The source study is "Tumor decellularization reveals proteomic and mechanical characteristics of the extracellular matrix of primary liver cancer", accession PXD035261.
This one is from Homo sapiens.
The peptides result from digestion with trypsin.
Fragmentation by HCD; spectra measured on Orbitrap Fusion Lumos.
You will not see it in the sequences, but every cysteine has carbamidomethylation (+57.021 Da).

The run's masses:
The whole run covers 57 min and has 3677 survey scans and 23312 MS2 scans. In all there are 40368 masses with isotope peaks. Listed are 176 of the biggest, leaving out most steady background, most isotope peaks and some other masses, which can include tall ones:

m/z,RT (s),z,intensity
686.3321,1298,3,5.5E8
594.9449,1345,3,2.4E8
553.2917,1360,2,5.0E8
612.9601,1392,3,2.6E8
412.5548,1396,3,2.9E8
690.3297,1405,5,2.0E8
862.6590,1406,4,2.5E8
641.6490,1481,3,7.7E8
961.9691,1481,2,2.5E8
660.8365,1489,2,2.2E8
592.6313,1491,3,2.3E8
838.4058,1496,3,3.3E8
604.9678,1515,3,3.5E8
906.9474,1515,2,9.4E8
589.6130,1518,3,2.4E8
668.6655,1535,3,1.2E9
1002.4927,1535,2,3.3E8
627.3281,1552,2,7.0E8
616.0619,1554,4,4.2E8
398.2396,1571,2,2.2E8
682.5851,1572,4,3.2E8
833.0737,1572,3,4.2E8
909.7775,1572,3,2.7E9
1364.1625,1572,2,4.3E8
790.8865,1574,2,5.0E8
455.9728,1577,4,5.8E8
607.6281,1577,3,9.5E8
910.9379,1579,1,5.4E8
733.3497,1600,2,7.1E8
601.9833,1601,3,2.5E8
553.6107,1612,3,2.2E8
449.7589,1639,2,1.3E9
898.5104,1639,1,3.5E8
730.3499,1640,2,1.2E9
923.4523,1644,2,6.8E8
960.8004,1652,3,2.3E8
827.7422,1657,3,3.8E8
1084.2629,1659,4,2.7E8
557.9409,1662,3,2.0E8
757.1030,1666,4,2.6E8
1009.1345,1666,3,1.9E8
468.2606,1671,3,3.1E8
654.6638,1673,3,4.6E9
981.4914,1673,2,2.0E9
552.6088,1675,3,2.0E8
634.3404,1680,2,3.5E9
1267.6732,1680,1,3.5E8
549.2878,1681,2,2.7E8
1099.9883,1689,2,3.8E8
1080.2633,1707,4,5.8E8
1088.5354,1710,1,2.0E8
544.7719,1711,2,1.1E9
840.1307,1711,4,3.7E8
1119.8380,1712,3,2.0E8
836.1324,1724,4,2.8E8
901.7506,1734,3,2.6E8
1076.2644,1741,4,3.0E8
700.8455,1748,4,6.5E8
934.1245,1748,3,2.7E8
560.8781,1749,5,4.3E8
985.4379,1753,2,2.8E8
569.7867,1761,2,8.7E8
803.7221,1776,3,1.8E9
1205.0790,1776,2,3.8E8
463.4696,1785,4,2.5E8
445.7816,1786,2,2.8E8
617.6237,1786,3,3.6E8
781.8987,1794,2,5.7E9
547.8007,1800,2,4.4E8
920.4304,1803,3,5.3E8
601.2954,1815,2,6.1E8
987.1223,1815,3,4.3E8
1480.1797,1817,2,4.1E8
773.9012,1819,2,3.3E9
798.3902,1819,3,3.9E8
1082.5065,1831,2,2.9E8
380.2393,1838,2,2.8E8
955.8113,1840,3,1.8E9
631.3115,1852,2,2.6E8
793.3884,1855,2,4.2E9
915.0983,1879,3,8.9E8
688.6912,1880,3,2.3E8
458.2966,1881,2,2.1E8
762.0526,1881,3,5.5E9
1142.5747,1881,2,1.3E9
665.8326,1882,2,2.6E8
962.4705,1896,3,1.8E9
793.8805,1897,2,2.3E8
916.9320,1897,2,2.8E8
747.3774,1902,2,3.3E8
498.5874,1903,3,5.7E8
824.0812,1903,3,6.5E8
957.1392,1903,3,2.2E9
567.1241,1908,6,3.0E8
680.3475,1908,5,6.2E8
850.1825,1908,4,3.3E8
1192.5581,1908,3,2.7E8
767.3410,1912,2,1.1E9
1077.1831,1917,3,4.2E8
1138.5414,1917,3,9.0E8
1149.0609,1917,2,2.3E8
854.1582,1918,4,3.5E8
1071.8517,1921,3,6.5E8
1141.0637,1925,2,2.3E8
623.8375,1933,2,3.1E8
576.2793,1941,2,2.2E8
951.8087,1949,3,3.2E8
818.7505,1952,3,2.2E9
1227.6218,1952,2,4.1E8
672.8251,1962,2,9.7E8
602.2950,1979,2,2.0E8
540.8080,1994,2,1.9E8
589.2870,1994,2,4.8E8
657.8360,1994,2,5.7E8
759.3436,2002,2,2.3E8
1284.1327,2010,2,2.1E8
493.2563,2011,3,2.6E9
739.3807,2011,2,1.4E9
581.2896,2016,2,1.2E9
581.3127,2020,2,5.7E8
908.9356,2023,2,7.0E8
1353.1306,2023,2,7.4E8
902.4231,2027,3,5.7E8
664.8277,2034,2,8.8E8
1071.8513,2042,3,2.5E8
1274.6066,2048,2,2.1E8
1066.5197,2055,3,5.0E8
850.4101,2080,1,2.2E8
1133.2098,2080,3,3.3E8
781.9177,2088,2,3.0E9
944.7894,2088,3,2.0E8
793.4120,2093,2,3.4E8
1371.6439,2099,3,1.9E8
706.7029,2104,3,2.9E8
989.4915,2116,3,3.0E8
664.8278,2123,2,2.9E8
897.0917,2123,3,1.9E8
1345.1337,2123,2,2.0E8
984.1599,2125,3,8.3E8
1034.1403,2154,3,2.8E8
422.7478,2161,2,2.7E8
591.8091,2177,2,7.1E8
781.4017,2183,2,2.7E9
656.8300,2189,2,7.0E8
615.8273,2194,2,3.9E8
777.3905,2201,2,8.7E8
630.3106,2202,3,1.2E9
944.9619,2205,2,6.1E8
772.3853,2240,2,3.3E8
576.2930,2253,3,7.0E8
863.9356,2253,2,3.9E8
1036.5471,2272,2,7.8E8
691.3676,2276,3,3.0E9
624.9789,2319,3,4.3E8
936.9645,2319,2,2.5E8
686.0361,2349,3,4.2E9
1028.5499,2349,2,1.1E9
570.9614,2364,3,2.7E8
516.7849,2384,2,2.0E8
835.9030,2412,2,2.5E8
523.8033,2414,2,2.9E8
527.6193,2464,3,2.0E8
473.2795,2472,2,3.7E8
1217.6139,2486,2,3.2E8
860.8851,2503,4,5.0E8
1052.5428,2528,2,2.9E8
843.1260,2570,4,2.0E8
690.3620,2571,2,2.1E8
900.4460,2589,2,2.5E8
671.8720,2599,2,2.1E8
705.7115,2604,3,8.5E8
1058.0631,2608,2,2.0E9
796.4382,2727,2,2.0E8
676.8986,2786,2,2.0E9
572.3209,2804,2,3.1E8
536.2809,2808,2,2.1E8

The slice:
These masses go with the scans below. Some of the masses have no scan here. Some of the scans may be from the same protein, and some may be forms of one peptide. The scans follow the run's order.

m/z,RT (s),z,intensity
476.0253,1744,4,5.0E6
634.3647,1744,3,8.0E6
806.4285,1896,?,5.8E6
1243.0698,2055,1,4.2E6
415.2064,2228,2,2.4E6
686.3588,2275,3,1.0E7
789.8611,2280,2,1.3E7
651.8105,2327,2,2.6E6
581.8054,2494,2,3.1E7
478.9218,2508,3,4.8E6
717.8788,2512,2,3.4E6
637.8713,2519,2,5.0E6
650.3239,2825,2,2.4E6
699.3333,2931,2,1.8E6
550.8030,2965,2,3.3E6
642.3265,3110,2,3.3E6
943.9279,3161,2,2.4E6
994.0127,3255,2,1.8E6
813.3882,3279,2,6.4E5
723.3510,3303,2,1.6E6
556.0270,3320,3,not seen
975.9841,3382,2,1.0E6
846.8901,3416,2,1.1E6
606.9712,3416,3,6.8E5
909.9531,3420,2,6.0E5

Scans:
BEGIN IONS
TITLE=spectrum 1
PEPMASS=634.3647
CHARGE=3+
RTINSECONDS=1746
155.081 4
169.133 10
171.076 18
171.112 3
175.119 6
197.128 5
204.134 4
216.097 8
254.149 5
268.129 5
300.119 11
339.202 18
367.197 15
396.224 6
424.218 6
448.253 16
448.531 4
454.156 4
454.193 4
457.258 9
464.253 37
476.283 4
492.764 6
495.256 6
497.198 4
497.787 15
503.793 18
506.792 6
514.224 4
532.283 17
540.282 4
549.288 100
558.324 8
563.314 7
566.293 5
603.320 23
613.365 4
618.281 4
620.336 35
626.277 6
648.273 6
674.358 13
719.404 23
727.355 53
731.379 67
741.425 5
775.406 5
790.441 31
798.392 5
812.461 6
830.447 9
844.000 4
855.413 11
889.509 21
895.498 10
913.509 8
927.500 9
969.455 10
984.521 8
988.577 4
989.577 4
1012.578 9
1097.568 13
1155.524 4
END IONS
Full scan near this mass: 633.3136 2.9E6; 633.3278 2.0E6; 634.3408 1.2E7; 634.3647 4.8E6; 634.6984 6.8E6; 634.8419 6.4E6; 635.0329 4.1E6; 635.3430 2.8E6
Possible peptides:
1. SQGKVLQATVVAVGSGSKGK (99%)
Source protein: 10 kDa heat shock protein, mitochondrial (HSPE1, P61604)
Assigned peaks: y7 at 620.336, y9 at 790.441, y8 at 719.404, y10 at 889.509, b9-H2O(2+) at 448.253, b10-H2O(2+) at 497.787, b9-H2O at 895.498, b9(2+) at 457.258, b10 at 1012.578, b2 at 216.097, b9 at 913.509, y6 at 563.314, b8 at 812.461, b10(2+) at 506.792, b7 at 741.425, y2 at 204.134, y11 iso1 at 989.577, y11 at 988.577, y5 at 476.283, b6 at 613.365

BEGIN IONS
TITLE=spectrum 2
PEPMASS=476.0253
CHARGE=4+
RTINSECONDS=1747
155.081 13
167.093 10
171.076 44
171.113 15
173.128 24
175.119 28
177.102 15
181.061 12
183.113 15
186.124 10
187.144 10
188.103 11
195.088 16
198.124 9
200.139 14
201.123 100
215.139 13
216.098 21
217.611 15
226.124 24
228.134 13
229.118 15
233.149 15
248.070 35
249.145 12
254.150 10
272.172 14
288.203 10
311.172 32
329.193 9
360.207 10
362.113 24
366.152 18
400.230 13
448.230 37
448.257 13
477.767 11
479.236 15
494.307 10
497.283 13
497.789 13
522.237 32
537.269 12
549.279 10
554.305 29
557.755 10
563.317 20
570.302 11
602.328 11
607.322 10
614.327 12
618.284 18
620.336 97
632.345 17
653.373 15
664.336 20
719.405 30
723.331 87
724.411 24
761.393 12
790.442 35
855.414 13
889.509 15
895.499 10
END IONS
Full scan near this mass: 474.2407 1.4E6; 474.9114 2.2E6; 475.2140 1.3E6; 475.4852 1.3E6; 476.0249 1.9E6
Same neutral mass as scan 1, at another charge and at about the same time. The peaks in common include scan 1's b2, y6, y7, y8, y9 and y10.
Possible peptides:
1. SQGKVLQATVVAVGSGSKGK (90%)
Source protein: 10 kDa heat shock protein, mitochondrial (HSPE1, P61604)
Assigned peaks: y7 at 620.336, y9 at 790.442, y8 at 719.405, b2 at 216.098, y6 at 563.317, y10 at 889.509, b10-H2O(2+) at 497.789, int. AVG at 228.134, b9-H2O(2+) at 448.257, a2 at 188.103, y7-H2O at 602.328, b9-H2O at 895.499, y2-H2O at 186.124, y8(2+) at 360.207

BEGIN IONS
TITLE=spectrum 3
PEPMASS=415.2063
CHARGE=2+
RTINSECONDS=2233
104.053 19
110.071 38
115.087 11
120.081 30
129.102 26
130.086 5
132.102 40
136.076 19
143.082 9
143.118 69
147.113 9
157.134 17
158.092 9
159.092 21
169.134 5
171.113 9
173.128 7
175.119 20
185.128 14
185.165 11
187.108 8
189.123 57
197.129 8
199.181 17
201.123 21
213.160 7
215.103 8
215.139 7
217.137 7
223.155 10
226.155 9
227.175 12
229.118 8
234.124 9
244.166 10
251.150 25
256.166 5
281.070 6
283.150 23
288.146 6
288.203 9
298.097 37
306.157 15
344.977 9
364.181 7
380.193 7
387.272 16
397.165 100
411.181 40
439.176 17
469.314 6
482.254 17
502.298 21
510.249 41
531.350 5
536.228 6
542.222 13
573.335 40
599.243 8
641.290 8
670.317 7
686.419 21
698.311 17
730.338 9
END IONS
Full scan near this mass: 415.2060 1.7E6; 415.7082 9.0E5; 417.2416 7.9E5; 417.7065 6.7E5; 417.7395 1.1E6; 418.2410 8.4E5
Possible peptides:
1. VCHLMGI (95%)
Source protein: Myosin-11 (MYH11, P35749)
Assigned peaks: b3 at 397.165, y2 at 189.123, b4 at 510.249, int. CHL at 411.181, y1 at 132.102, imm H at 110.071, imm M at 104.053, a4 at 482.254, b6 at 698.311, int. CHLM at 542.222, y6 at 730.338, y2-H2O at 171.113, b5 at 641.290, a6 at 670.317

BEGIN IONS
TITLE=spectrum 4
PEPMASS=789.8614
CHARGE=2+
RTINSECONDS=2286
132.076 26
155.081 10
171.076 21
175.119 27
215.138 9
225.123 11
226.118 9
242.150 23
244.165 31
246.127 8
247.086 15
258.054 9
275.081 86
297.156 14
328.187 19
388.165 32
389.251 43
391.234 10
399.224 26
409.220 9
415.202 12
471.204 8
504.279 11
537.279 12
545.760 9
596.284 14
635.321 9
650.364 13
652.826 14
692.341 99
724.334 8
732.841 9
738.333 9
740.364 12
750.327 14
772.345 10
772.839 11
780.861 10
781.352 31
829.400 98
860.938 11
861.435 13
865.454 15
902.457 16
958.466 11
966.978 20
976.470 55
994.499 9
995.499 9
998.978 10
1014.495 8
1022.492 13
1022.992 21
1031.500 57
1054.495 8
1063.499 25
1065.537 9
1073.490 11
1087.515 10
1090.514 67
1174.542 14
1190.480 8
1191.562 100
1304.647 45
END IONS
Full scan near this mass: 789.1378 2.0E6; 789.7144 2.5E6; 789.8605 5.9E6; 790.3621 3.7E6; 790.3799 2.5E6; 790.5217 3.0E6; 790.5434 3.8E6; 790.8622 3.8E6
Possible peptides:
1. NCLTNFHGMDLTR (99%)
Source protein: Small ribosomal subunit protein eS1 (RPS3A, P61247)
Assigned peaks: y10 at 1191.562, y6 at 692.341, y7 at 829.400, b2 at 275.081, y9 at 1090.514, y8 at 976.470, y11 at 1304.647, y3 at 389.251, b3 at 388.165, precursor-NH3(2+) at 781.352, y1 at 175.119, a2 at 247.086, b6 at 750.327, y11(2+) at 652.826, y10-NH3 at 1174.542, y10(2+) at 596.284, y7(2+) at 415.202, y8-H2O at 958.466, y9-NH3 at 1073.490, y4 at 504.279, precursor-H2O(2+) at 780.861, b2-NH3 at 258.054, y5 at 635.321, int. LT at 215.138, y9(2+) at 545.760, y12(2+) at 732.841, b4-H2O at 471.204, y12-NH3(2+) at 724.334, b10 at 1190.480
Probably co-isolated: LQEEM[Oxidation]LQREEAENTLQSFR (3+, m/z 789.71): b2 at 242.150, y3 at 409.220, y4 at 537.279, y5 at 650.364, y7 at 865.454, y8 at 994.499, y9 at 1065.537

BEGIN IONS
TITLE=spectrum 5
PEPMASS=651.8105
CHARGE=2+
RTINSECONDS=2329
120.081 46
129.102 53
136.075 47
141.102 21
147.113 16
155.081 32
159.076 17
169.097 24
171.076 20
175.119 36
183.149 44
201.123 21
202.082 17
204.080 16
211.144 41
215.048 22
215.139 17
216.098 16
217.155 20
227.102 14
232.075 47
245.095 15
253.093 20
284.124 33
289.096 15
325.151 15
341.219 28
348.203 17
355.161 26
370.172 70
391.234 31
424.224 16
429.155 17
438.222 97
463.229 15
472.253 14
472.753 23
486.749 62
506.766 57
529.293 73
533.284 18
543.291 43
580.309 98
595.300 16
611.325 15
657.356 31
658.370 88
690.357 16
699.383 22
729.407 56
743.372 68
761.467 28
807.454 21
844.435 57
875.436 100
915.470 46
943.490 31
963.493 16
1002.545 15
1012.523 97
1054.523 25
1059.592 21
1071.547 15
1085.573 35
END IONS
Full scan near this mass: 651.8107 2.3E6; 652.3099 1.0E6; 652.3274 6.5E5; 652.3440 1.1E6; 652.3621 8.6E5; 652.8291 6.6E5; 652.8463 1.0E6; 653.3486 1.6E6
Possible peptides:
1. ACQSIYPLHDV (99%)
Source protein: Small ribosomal subunit protein eS1 (RPS3A, P61247)
Assigned peaks: y5 at 580.309, y3 at 370.172, y6 at 743.372, imm Y at 136.075, b2 at 232.075, y8 at 943.490, y9-NH3 at 1054.523, b4-H2O at 429.155, int. PLH at 348.203, a2 at 204.080, y9 at 1071.547, int. PLHD at 463.229

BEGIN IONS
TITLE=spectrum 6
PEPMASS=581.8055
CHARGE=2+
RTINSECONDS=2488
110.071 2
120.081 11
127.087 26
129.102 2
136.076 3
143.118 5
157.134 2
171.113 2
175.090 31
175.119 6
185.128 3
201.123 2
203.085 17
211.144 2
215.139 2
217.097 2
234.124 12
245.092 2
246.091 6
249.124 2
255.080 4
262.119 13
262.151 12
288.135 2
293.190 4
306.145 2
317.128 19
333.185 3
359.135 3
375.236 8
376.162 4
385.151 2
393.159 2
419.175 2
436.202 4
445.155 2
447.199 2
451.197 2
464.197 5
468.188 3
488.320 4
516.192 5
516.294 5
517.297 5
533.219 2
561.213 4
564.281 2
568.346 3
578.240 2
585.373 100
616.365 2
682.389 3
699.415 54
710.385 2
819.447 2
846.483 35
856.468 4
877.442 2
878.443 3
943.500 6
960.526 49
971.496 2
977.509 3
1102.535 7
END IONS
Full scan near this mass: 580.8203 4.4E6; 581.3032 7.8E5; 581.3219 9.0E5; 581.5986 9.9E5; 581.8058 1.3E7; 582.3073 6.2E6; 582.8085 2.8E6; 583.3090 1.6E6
Possible peptides:
1. AMNFNPIISR (99%)
Source protein: NAD(P)H dehydrogenase [quinone] 1 (NQO1, P15559)
Assigned peaks: y5 at 585.373, y6 at 699.415, y8 at 960.526, y7 at 846.483, a2 at 175.090, b3 at 317.128, b2 at 203.085, int. NF at 262.119, int. NF-CO at 234.124, y2 at 262.151, imm F at 120.081, y3 at 375.236, int. MN at 246.091, y8-NH3 at 943.500, y1 at 175.119, b4 at 464.197, int. NFN at 376.162, y4 at 488.320, a4 at 436.202, y5(2+) at 293.190, b5-NH3 at 561.213, y5-NH3 at 568.346, y6-NH3 at 682.389, b5 at 578.240, int. PI at 211.144, int. MNF at 393.159, int. IS at 201.123

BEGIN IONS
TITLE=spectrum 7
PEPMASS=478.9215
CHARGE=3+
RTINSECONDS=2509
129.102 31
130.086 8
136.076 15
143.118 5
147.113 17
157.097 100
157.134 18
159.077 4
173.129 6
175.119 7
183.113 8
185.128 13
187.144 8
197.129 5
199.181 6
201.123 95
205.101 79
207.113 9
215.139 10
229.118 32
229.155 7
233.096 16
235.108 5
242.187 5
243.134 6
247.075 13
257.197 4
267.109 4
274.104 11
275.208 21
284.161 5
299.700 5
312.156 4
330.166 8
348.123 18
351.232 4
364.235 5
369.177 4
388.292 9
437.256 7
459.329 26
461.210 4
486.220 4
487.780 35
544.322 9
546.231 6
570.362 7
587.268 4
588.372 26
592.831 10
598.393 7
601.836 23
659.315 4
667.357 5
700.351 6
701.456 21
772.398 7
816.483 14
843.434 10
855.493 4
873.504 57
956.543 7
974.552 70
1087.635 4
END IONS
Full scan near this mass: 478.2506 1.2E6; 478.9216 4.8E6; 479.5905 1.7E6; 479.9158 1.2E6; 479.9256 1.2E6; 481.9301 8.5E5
Possible peptides:
1. TMDLTGDLEALKK (99%)
Source protein: Rho GDP-dissociation inhibitor 2 (ARHGDIB, P52566)
Assigned peaks: int. DL-CO at 201.123, a2 at 205.101, y9 at 974.552, y8 at 873.504, y9(2+) at 487.780, int. DL at 229.118, y1-H2O at 129.102, y4 at 459.329, y5 at 588.372, y11(2+) at 601.836, y6 at 701.456, y2 at 275.208, b3 at 348.123, int. AL-CO at 157.134, y1 at 147.113, b2 at 233.096, y7 at 816.483, int. AL at 185.128, int. MD at 247.075, int. TGD at 274.104, int. LT at 215.139, y11-H2O(2+) at 592.831, y3 at 388.292, y10(2+) at 544.322, y1-NH3 at 130.086, int. LT-CO at 187.144, int. DLT at 330.166, y9-H2O at 956.543, y5-H2O at 570.362, y8(2+) at 437.256, int. LE at 243.134, int. LT-H2O at 197.129, int. LK at 242.187, y12(2+) at 667.357, y2-H2O at 257.197, int. TG at 159.077, int. DLT-H2O at 312.156, b4 at 461.210, y6(2+) at 351.232, y10 at 1087.635, y8-H2O at 855.493

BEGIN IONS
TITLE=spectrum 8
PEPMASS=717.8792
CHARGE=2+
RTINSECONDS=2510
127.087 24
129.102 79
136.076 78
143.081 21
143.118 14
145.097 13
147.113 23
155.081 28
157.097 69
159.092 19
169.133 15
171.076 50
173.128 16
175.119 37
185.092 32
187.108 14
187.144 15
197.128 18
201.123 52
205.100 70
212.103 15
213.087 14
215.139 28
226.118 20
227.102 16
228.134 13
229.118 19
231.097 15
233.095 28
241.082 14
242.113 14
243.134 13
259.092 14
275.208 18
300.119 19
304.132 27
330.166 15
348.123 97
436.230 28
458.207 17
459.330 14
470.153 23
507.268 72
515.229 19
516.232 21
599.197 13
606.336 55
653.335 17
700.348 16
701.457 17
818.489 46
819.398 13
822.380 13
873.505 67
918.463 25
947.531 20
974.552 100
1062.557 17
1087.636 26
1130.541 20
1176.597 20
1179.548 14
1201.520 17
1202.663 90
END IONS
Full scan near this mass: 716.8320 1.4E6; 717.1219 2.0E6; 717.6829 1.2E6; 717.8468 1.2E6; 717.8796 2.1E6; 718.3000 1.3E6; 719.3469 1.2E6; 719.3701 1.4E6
The same neutral mass as scan 7, at another charge and at about the same time. Recurring here: that scan's b3, y1, y2, y4, y6, y8, y9 and y10.
Possible peptides:
1. TMDLTGDLEALKK (99%)
Source protein: Rho GDP-dissociation inhibitor 2 (ARHGDIB, P52566)
Assigned peaks: y9 at 974.552, b3 at 348.123, y11 at 1202.663, y1-H2O at 129.102, a2 at 205.100, y8 at 873.505, b2 at 233.095, y10 at 1087.636, y1 at 147.113, y2 at 275.208, y6 at 701.457, int. DLT at 330.166, y4 at 459.330

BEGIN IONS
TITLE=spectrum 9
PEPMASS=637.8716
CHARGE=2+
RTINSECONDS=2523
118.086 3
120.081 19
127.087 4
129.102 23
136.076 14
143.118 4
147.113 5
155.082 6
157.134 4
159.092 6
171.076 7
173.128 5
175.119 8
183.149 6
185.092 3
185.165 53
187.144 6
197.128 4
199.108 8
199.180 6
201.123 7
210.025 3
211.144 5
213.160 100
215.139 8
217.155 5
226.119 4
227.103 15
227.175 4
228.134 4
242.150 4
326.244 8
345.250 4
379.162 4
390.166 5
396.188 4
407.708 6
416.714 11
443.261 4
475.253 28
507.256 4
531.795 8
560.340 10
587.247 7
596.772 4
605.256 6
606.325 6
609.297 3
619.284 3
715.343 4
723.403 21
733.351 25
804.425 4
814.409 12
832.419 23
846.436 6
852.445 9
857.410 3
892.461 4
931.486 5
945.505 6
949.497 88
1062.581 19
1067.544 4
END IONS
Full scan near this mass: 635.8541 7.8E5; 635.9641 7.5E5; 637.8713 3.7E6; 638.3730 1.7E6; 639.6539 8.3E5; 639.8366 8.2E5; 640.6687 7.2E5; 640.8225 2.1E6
Possible peptides:
1. VLLPEYGGTKVV (99%)
Source protein: 10 kDa heat shock protein, mitochondrial (HSPE1, P61604)
Assigned peaks: b2 at 213.160, y9 at 949.497, a2 at 185.165, y9(2+) at 475.253, y7 at 723.403, y10 at 1062.581, int. PE at 227.103, imm Y at 136.076, y6 at 560.340, y8 at 852.445, int. PE-CO at 199.108, b3 at 326.244, y10(2+) at 531.795, int. LL-CO at 199.180, int. PEYGGT at 605.256, int. LP-CO at 183.149, y9-H2O at 931.486, y2 at 217.155, int. PEY at 390.166, int. LP at 211.144, int. LL at 227.175, int. YGGT at 379.162, y3 at 345.250, y1 at 118.086

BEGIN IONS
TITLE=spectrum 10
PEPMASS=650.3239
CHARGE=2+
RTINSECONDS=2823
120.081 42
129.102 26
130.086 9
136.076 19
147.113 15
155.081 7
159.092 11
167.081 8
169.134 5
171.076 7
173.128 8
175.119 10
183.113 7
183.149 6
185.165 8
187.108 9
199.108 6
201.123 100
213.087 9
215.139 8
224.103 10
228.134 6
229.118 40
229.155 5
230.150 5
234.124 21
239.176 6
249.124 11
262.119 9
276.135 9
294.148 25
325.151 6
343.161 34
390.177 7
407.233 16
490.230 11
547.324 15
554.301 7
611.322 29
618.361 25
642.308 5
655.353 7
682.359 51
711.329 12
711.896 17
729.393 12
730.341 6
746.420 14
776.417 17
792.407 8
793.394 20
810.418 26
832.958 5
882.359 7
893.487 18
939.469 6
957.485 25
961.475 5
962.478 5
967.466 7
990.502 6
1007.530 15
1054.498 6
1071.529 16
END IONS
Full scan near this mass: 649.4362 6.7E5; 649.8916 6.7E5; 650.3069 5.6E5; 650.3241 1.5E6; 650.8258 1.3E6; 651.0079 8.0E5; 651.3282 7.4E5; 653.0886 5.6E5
Possible peptides:
1. DLNFQAGFLM[Oxidation]K (99%)
Source protein: NAD(P)H dehydrogenase [quinone] 1 (NQO1, P15559)
Assigned peaks: a2 at 201.123, y6 at 682.359, imm F at 120.081, b2 at 229.118, b3 at 343.161, y5 at 611.322, y7 at 810.418, y1-H2O at 129.102, y6-CH4SO at 618.361, y8 at 957.485, y2 at 294.148, int. NF-CO at 234.124, y7-NH3 at 793.394, y8-CH4SO at 893.487, y9 at 1071.529, y3 at 407.233, y1 at 147.113, y5-CH4SO at 547.324, y9-CH4SO at 1007.530, y7-CH4SO at 746.420, b4 at 490.230, int. NF at 262.119, y2-H2O at 276.135, y1-NH3 at 130.086, int. NFQ at 390.177, y4 at 554.301, y9-NH3 at 1054.498, b3-H2O at 325.151, int. LN at 228.134, y2-CH4SO at 230.150

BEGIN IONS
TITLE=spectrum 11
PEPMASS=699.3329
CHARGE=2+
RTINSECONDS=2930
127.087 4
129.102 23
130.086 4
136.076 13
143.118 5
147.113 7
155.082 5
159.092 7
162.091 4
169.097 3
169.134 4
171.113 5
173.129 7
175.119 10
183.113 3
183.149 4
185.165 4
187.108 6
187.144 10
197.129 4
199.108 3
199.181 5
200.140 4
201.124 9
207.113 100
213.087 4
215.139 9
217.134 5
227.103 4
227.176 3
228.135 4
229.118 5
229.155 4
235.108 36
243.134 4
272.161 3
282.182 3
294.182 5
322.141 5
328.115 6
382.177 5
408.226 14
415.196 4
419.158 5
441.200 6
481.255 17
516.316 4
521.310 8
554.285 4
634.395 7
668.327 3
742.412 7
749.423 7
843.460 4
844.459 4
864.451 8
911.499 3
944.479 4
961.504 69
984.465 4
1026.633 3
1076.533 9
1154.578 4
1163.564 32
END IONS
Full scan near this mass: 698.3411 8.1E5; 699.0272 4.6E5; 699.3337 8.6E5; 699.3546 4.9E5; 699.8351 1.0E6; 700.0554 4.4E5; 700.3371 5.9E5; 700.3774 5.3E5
Possible peptides:
1. SFSDPDDLLNFK (99%)
Source protein: NEDD8-conjugating enzyme Ubc12 (UBE2M, P61081)
Assigned peaks: a2 at 207.113, y8 at 961.504, b2 at 235.108, y10 at 1163.564, y1-H2O at 129.102, y8(2+) at 481.255, y3 at 408.226, y9 at 1076.533, int. DL-CO at 201.124, y4 at 521.310, y7 at 864.451, y5 at 634.395, y6 at 749.423, y1 at 147.113, int. DPD at 328.115, int. PDDL at 441.200, b3 at 322.141, y2 at 294.182, int. LL-CO at 199.181, int. DL at 229.118, b4-H2O at 419.158, int. LN at 228.135, y1-NH3 at 130.086, y8-NH3 at 944.479, int. PDDLL at 554.285, int. LN-CO at 200.140, int. DP at 213.087, int. PDDLLN at 668.327, int. LL at 227.176

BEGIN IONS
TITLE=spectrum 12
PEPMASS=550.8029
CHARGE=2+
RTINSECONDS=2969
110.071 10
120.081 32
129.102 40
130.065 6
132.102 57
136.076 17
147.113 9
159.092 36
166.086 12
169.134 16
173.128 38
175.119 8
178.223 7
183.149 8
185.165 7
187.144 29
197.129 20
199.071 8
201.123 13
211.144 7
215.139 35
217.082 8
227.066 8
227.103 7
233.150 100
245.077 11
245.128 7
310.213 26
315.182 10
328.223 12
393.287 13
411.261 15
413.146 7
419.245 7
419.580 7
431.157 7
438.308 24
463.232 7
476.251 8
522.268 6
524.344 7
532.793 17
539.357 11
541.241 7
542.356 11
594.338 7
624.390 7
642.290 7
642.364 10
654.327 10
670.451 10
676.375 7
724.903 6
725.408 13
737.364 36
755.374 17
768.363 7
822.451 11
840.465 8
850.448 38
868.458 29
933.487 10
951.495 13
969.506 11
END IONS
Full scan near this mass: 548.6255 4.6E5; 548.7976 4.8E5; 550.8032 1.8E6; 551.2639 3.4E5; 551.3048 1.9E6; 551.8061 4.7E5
Possible peptides:
1. EDWKPVLTI (99%)
Source protein: NEDD8-conjugating enzyme Ubc12 (UBE2M, P61081)
Assigned peaks: y2 at 233.150, y1 at 132.102, b7-H2O at 850.448, b6-H2O at 737.364, imm W at 159.092, y2-H2O at 215.139, b7 at 868.458, int. PVL at 310.213, int. KPVL at 438.308, int. PV at 197.129, b6 at 755.374, int. PV-CO at 169.134, int. PVLT at 411.261, b8-H2O at 951.495, y3-H2O at 328.223, b8 at 969.506, b2 at 245.077, y5 at 542.356, y6 at 670.451, int. WK at 315.182, b2-H2O at 227.066, b8-H2O(2+) at 476.251, a2 at 217.082, a7 at 840.465, b3 at 431.157, b3-H2O at 413.146, y5-H2O at 524.344, b4-H2O at 541.241

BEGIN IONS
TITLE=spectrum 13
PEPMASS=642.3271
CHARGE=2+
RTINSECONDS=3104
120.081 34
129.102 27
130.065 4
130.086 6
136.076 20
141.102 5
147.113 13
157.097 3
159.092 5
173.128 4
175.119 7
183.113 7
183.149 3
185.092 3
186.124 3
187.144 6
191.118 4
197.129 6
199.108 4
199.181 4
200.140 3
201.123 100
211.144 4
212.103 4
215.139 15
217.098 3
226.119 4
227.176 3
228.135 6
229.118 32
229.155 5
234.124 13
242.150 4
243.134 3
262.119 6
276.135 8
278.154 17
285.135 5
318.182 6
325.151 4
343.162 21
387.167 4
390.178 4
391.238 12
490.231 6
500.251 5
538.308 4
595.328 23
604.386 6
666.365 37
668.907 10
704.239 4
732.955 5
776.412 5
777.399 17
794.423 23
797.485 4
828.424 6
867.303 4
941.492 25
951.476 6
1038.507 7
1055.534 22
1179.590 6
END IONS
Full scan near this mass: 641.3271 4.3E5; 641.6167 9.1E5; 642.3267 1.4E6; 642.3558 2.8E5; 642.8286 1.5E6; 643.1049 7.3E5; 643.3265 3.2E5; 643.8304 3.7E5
Relative to scan 10, this peptide measures about 15.99 Da lighter. Shared peaks include scan 10's b2, b3, b4 and y1. Shifted by that mass: that scan's y2 to 278.154, y3 to 391.238, y4 to 538.308, y5 to 595.328, y6 to 666.365.
Possible peptides:
1. DLNFQAGFLMK (99%)
Source protein: NAD(P)H dehydrogenase [quinone] 1 (NQO1, P15559)
Assigned peaks: a2 at 201.123, y6 at 666.365, imm F at 120.081, b2 at 229.118, y1-H2O at 129.102, y8 at 941.492, y7 at 794.423, y5 at 595.328, y9 at 1055.534, b3 at 343.162, y7-NH3 at 777.399, y2 at 278.154, y1 at 147.113, int. NF-CO at 234.124, y3 at 391.238, int. FQ at 276.135, y9-NH3 at 1038.507, y1-NH3 at 130.086, int. LN at 228.135, b4 at 490.231, int. NF at 262.119, int. GFL at 318.182, int. NFQ at 390.178, b3-H2O at 325.151, y4 at 538.308, int. LN-CO at 200.140

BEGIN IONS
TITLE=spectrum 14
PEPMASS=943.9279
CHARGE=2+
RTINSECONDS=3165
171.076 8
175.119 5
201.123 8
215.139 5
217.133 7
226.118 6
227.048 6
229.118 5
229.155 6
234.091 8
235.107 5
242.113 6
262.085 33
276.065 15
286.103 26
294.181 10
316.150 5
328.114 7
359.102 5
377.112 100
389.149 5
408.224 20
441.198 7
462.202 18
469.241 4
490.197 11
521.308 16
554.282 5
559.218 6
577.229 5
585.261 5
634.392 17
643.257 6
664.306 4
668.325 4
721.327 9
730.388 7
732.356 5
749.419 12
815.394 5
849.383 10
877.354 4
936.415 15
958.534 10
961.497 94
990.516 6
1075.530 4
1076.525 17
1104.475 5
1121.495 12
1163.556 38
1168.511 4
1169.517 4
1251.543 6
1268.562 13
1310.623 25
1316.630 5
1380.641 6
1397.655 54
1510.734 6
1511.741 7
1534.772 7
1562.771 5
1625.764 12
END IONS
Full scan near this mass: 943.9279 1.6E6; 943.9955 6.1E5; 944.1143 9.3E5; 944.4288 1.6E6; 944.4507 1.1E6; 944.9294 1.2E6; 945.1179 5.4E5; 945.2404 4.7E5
Against scan 11, this peptide measures about 489.19 Da heavier. Recurring here: scan 11's y2, y3, y4, y5, y6, y8, y9 and y10.
Possible peptides:
1. TCDISFSDPDDLLNFK (99%)
Source protein: NEDD8-conjugating enzyme Ubc12 (UBE2M, P61081)
Assigned peaks: b3 at 377.112, y8 at 961.497, y12 at 1397.655, y10 at 1163.556, b2 at 262.085, y11 at 1310.623, y3 at 408.224, a4 at 462.202, y9 at 1076.525, y5 at 634.392, y4 at 521.308, int. CD at 276.065, y14 at 1625.764, y6 at 749.419, b4 at 490.197, y2 at 294.181, a2 at 234.091, int. IS at 201.123, int. DPD at 328.114, int. PDDL at 441.198, y13 iso1 at 1511.741, y13 at 1510.734, y12-NH3 at 1380.641, b5-H2O at 559.218, b5 at 577.229, int. DI at 229.118, b3-H2O at 359.102, int. CDI at 389.149, int. DIS at 316.150, int. SF at 235.107, int. PDDLL at 554.282, int. PDDLLN at 668.325

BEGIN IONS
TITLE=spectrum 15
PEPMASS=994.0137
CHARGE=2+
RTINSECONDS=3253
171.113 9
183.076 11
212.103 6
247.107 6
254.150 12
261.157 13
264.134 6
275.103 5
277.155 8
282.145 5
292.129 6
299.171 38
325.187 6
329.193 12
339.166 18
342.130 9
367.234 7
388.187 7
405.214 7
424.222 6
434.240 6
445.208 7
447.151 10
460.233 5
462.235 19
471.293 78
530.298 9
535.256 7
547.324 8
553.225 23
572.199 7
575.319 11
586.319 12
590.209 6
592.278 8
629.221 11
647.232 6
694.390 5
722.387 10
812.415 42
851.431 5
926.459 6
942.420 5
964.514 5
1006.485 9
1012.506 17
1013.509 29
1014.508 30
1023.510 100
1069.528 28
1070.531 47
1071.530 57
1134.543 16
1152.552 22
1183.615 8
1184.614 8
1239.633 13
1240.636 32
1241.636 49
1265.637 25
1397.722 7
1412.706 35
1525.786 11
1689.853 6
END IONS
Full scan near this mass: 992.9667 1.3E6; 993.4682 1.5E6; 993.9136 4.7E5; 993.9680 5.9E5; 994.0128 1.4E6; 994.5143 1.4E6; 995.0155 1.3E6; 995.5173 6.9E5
Possible peptides:
1. GLQYLFLEPNPEDPLNK (99%)
Source protein: NEDD8-conjugating enzyme Ubc12 (UBE2M, P61081)
Assigned peaks: y9 at 1023.510, y4 at 471.293, y7 at 812.415, b3 at 299.171, y12 at 1412.706, y11 at 1265.637, int. PNPED at 553.225, y10 at 1152.552, b4 at 462.235, y10-H2O at 1134.543, y2 at 261.157, y5 at 586.319, b5 at 575.319, y13 at 1525.786, b6 at 722.387, b2 at 171.113, y9-NH3 at 1006.485, int. PED at 342.130, a5 at 547.324, int. YL at 277.155, int. LQY at 405.214, b4-NH3 at 445.208, int. QY at 292.129, int. PN at 212.103, int. QY-CO at 264.134, a4 at 434.240, int. YLF at 424.222, int. PLN at 325.187, y8 at 926.459, b8 at 964.514, a6 at 694.390, b3-NH3 at 282.145

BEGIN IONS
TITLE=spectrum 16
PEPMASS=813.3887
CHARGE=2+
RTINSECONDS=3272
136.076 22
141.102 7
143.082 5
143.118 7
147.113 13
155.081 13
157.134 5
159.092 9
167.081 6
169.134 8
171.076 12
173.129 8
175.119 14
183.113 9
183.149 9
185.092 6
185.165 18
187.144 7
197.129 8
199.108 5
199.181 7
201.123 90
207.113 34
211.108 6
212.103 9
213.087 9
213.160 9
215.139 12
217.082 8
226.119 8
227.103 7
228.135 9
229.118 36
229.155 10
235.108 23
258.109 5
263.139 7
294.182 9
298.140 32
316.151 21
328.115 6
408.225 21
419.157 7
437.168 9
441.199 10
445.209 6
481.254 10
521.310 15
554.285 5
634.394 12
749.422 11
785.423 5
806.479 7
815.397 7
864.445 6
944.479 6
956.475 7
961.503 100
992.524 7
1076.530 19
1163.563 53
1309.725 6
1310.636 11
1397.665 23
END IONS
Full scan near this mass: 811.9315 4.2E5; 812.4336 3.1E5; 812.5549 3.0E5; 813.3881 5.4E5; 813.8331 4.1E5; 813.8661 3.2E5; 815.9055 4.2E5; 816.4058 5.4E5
Relative to scan 11, this peptide measures about 228.11 Da heavier. The peaks in common include scan 11's y4, y5, y6, y7, y8, y8(2+), y9 and y10.
Possible peptides:
1. DISFSDPDDLLNFK (99%)
Source protein: NEDD8-conjugating enzyme Ubc12 (UBE2M, P61081)
Assigned peaks: y8 at 961.503, a2 at 201.123, y10 at 1163.563, b2 at 229.118, int. SF-CO at 207.113, b3-H2O at 298.140, int. SF at 235.108, y12 at 1397.665, b3 at 316.151, y3 at 408.225, y9 at 1076.530, y4 at 521.310, y1 at 147.113, y5 at 634.394, y11 at 1310.636, y6 at 749.422, int. PDDL at 441.199, y8(2+) at 481.254, int. LN at 228.135, int. DP at 213.087, y2 at 294.182, int. SFSD at 437.168, int. DPD at 328.115, y7 at 864.445, b4-H2O at 445.209, y8-NH3 at 944.479, int. DP-CO at 185.092, b2-H2O at 211.108, int. PDDLL at 554.285

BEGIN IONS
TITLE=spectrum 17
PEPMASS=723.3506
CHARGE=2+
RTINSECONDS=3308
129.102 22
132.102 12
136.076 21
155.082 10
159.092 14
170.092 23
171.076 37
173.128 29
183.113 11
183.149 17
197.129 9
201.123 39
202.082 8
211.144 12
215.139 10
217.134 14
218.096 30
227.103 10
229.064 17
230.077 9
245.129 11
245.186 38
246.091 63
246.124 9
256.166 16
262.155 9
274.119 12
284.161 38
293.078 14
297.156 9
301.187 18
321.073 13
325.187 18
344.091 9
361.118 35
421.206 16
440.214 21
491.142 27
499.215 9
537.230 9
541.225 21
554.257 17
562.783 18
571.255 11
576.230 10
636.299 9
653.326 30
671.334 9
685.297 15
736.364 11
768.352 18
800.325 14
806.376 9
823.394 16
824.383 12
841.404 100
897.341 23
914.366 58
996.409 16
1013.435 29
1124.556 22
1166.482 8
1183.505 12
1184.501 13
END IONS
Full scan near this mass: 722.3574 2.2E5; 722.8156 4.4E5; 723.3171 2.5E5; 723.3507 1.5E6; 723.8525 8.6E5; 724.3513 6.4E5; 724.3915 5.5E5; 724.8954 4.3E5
Possible peptides:
1. NMDPLNDNVTSLL (99%)
Source protein: Myosin-11 (MYH11, P35749)
Assigned peaks: b2 at 246.091, b8 at 914.366, y2 at 245.186, b3 at 361.118, int. PLNDNV at 653.326, a2 at 218.096, b9 at 1013.435, b8-NH3 at 897.341, int. DPLN at 440.214, int. PLN at 325.187, int. PLNDN at 554.257, b2-NH3 at 229.064, b9-NH3 at 996.409, b6 at 685.297, b7 at 800.325, b11-H2O iso1 at 1184.501, y1 at 132.102, b11-H2O at 1183.505, b5 at 571.255, b3-NH3 at 344.091

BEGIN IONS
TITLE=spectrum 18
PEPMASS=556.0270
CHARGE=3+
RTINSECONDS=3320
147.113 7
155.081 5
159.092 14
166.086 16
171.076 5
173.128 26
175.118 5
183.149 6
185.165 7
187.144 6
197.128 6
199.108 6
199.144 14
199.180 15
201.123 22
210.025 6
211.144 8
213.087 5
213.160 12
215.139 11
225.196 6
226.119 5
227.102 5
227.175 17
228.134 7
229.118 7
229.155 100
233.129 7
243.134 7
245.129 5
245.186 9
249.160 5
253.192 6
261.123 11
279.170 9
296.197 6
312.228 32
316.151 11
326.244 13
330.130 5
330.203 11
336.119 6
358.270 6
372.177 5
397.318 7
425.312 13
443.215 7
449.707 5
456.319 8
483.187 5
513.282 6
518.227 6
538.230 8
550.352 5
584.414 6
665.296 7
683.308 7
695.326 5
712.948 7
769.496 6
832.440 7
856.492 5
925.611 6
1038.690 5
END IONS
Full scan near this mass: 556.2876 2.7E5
Possible peptides:
1. KITVWLDLLKPIVK (99%)
Source protein: FERM, ARHGEF and pleckstrin domain-containing protein 1 (FARP1, Q9Y4F1)
Assigned peaks: y2-NH3 at 229.155, imm W at 159.092, y4 at 456.319, y1 at 147.113, y12(2+) at 712.948, y13(2+) at 769.496, y8 at 925.611, y5 at 584.414, precursor-NH3(3+) at 550.352, b7 at 856.492, y9 at 1038.690

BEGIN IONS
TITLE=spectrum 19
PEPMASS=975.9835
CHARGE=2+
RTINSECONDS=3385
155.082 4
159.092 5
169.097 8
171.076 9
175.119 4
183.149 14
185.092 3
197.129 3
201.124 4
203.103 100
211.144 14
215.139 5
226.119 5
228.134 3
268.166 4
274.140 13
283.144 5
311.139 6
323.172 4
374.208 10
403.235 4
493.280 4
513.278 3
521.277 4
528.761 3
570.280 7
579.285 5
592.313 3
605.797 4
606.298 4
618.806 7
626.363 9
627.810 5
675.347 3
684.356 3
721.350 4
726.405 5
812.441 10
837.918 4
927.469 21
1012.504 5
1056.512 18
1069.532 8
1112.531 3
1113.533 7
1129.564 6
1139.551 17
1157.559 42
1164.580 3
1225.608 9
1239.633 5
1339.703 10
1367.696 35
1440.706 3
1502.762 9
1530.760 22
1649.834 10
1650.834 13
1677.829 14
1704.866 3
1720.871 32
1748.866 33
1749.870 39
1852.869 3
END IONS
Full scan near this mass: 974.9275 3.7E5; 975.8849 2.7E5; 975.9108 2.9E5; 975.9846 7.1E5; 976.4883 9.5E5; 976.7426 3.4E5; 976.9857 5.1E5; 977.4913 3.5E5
Possible peptides:
1. RLENIWDETPLYFAPS (99%)
Source protein: NAD(P)H dehydrogenase [quinone] 1 (NQO1, P15559)
Assigned peaks: y2 at 203.103, b9 at 1157.559, b14 iso1 at 1749.870, b11 at 1367.696, b14 at 1748.866, a14 at 1720.871, b12 at 1530.760, b7 at 927.469, b8 at 1056.512, b9-H2O at 1139.551, int. PL-CO at 183.149, int. PL at 211.144, b13 at 1677.829, y3 at 274.140, a13 iso1 at 1650.834, int. PLY at 374.208, a11 at 1339.703, b6 at 812.441, a13 at 1649.834, b5 at 626.363, a12 at 1502.762, int. AP at 169.097, b9-H2O(2+) at 570.280, b10-H2O(2+) at 618.806, a9 at 1129.564, int. YF at 311.139, imm W at 159.092, b10(2+) at 627.810, b9(2+) at 579.285, int. YF-CO at 283.144, int. PLYF at 521.277, y2-H2O at 185.092, b4 at 513.278, b11(2+) at 684.356, int. NI at 228.134, int. PLYFA at 592.313, b11-H2O(2+) at 675.347, b8(2+) at 528.761

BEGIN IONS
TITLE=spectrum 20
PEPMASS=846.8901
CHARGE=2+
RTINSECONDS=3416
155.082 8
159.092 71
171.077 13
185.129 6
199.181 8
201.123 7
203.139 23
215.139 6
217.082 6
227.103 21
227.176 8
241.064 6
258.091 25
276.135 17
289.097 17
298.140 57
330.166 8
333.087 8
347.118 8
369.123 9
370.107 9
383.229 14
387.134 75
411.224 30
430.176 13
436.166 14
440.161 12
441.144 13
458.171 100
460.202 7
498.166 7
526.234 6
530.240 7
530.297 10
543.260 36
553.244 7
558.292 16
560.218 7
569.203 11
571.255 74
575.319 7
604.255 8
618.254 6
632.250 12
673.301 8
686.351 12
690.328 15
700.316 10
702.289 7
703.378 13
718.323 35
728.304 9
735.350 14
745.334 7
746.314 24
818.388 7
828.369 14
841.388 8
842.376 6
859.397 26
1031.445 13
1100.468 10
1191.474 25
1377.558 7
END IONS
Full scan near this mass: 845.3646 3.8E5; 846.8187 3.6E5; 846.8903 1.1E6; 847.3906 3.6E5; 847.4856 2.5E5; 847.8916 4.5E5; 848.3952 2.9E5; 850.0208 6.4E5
Possible peptides:
1. TDICQGALGDCWLLA (99%)
Source protein: Calpain-1 catalytic subunit (CAPN1, P07384) (or a close relative)
Assigned peaks: imm W at 159.092, a7 at 718.323, b8 at 859.397, b11 at 1191.474, b7 at 746.314, y2 at 203.139, b10 at 1031.445, b7-H2O at 728.304, int. GDC at 333.087, b8-H2O at 841.388, b3 at 330.166, int. CWL at 460.202, b12 at 1377.558, b8-NH3 at 842.376, b5 at 618.254, y2-H2O at 185.129, b2 at 217.082

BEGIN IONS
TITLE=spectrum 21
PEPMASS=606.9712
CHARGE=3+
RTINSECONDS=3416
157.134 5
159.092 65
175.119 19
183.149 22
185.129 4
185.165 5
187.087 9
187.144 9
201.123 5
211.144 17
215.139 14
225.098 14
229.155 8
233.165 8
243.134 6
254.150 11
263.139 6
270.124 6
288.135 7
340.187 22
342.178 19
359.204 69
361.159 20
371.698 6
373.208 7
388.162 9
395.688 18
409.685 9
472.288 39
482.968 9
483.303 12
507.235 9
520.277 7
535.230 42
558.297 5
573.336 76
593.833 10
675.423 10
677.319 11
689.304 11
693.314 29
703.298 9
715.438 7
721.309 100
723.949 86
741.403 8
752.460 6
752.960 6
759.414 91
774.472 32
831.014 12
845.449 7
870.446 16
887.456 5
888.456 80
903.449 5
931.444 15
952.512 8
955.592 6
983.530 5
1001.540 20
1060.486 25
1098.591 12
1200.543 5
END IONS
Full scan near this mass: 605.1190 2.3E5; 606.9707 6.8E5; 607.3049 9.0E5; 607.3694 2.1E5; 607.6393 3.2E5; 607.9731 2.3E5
Possible peptides:
1. HSYFWPLEWTIPSR (99%)
Source protein: Thioredoxin reductase 1, cytoplasmic (TXNRD1, Q16881)
Assigned peaks: b5 at 721.309, y6 at 759.414, y7 at 888.456, y5 at 573.336, y3 at 359.204, imm W at 159.092, b4 at 535.230, y4 at 472.288, a5 at 693.314, b8 at 1060.486, int. PL-CO at 183.149, int. PLE at 340.187, b5(2+) at 361.159, y8 at 1001.540, y3-NH3 at 342.178, y1 at 175.119, int. PL at 211.144, y7-H2O at 870.446, b7 at 931.444, int. TI at 215.139, b2 at 225.098, y9 at 1098.591, int. TI-CO at 187.144, b5-H2O at 703.298, a4 at 507.235, b3 at 388.162, b6(2+) at 409.685, y6-H2O at 741.403, int. WT at 288.135, int. LE at 243.134, y6-NH3(2+) at 371.698, int. WT-H2O at 270.124, y8-H2O at 983.530, a7 at 903.449

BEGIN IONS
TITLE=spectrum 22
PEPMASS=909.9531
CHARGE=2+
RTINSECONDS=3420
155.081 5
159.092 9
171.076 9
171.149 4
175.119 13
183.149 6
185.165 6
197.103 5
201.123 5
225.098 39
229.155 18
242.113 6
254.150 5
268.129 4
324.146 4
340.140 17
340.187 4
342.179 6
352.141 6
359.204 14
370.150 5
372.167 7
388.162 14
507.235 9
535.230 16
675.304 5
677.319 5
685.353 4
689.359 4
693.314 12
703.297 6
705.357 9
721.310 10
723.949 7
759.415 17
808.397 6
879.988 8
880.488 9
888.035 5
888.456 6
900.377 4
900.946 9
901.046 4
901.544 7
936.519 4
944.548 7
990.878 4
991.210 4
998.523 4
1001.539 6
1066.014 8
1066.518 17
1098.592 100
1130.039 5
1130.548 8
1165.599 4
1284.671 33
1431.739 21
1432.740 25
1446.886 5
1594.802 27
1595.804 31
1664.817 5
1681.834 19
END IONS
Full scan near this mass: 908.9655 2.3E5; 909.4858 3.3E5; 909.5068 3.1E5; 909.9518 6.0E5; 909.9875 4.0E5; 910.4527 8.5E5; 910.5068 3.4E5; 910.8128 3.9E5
Same neutral mass as scan 21, at another charge and at about the same time. Recurring here: that scan's b4, b5, y1, y3, y6, y7, y8 and y9.
Possible peptides:
1. HSYFWPLEWTIPSR (99%)
Source protein: Thioredoxin reductase 1, cytoplasmic (TXNRD1, Q16881)
Assigned peaks: y9 at 1098.592, b2 at 225.098, y10 at 1284.671, y12 iso1 at 1595.804, y12 at 1594.802, y11 iso1 at 1432.740, y11 at 1431.739, y13 at 1681.834, y6 at 759.415, b4 at 535.230, b3 at 388.162, y3 at 359.204, y1 at 175.119, a5 at 693.314, b5 at 721.310, precursor-H2O(2+) at 900.946, imm W at 159.092, a4 at 507.235, y8 at 1001.539, y7 at 888.456, y3-NH3 at 342.179, b5-H2O at 703.297, a2 at 197.103, y13-NH3 at 1664.817, b3-H2O at 370.150, int. PLE at 340.187

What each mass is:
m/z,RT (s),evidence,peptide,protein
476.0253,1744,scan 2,SQGKVLQATVVAVGSGSKGK,HSPE1
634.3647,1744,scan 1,SQGKVLQATVVAVGSGSKGK,HSPE1
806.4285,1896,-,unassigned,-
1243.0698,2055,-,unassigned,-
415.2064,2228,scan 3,VCHLMGI,MYH11
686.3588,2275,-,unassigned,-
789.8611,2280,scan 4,NCLTNFHGMDLTR,RPS3A
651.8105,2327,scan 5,ACQSIYPLHDV,RPS3A
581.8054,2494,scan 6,AMNFNPIISR,NQO1
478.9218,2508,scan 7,TMDLTGDLEALKK,ARHGDIB
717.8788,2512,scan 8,TMDLTGDLEALKK,ARHGDIB
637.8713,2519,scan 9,VLLPEYGGTKVV,HSPE1
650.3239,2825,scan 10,DLNFQAGFLM[Oxidation]K,NQO1
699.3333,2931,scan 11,SFSDPDDLLNFK,UBE2M
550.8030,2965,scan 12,EDWKPVLTI,UBE2M
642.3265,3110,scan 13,DLNFQAGFLMK,NQO1
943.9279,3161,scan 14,TCDISFSDPDDLLNFK,UBE2M
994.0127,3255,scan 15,GLQYLFLEPNPEDPLNK,UBE2M
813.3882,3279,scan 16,DISFSDPDDLLNFK,UBE2M
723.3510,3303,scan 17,NMDPLNDNVTSLL,MYH11
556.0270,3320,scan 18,KITVWLDLLKPIVK,FARP1
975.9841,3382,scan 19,RLENIWDETPLYFAPS,NQO1
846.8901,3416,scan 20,TDICQGALGDCWLLA,CAPN1 (or a close relative)
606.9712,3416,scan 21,HSYFWPLEWTIPSR,TXNRD1
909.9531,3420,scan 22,HSYFWPLEWTIPSR,TXNRD1

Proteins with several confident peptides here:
- Scans 1, 2 and 9: 2 peptides of 10 kDa heat shock protein, mitochondrial (HSPE1, P61604). These scans cover residues 37-56 and 71-82 of its 102 residues.
- Scans 3 and 17: 2 peptides of Myosin-11 (MYH11, P35749). These scans cover residues 381-387 and 595-607 of its 1972 residues.
- Scans 4 and 5: 2 peptides of Small ribosomal subunit protein eS1 (RPS3A, P61247). These scans cover residues 95-107 and 200-210 of its 264 residues.
- Scans 6, 10, 13 and 19: 3 peptides of NAD(P)H dehydrogenase [quinone] 1 (NQO1, P15559). These scans cover residues 44-53, 211-226 and 230-240 of its 274 residues.
- Scans 11, 12, 14, 15 and 16: 5 peptides of NEDD8-conjugating enzyme Ubc12 (UBE2M, P61081). These scans cover residues 46-61, 117-125 and 131-147 of its 183 residues.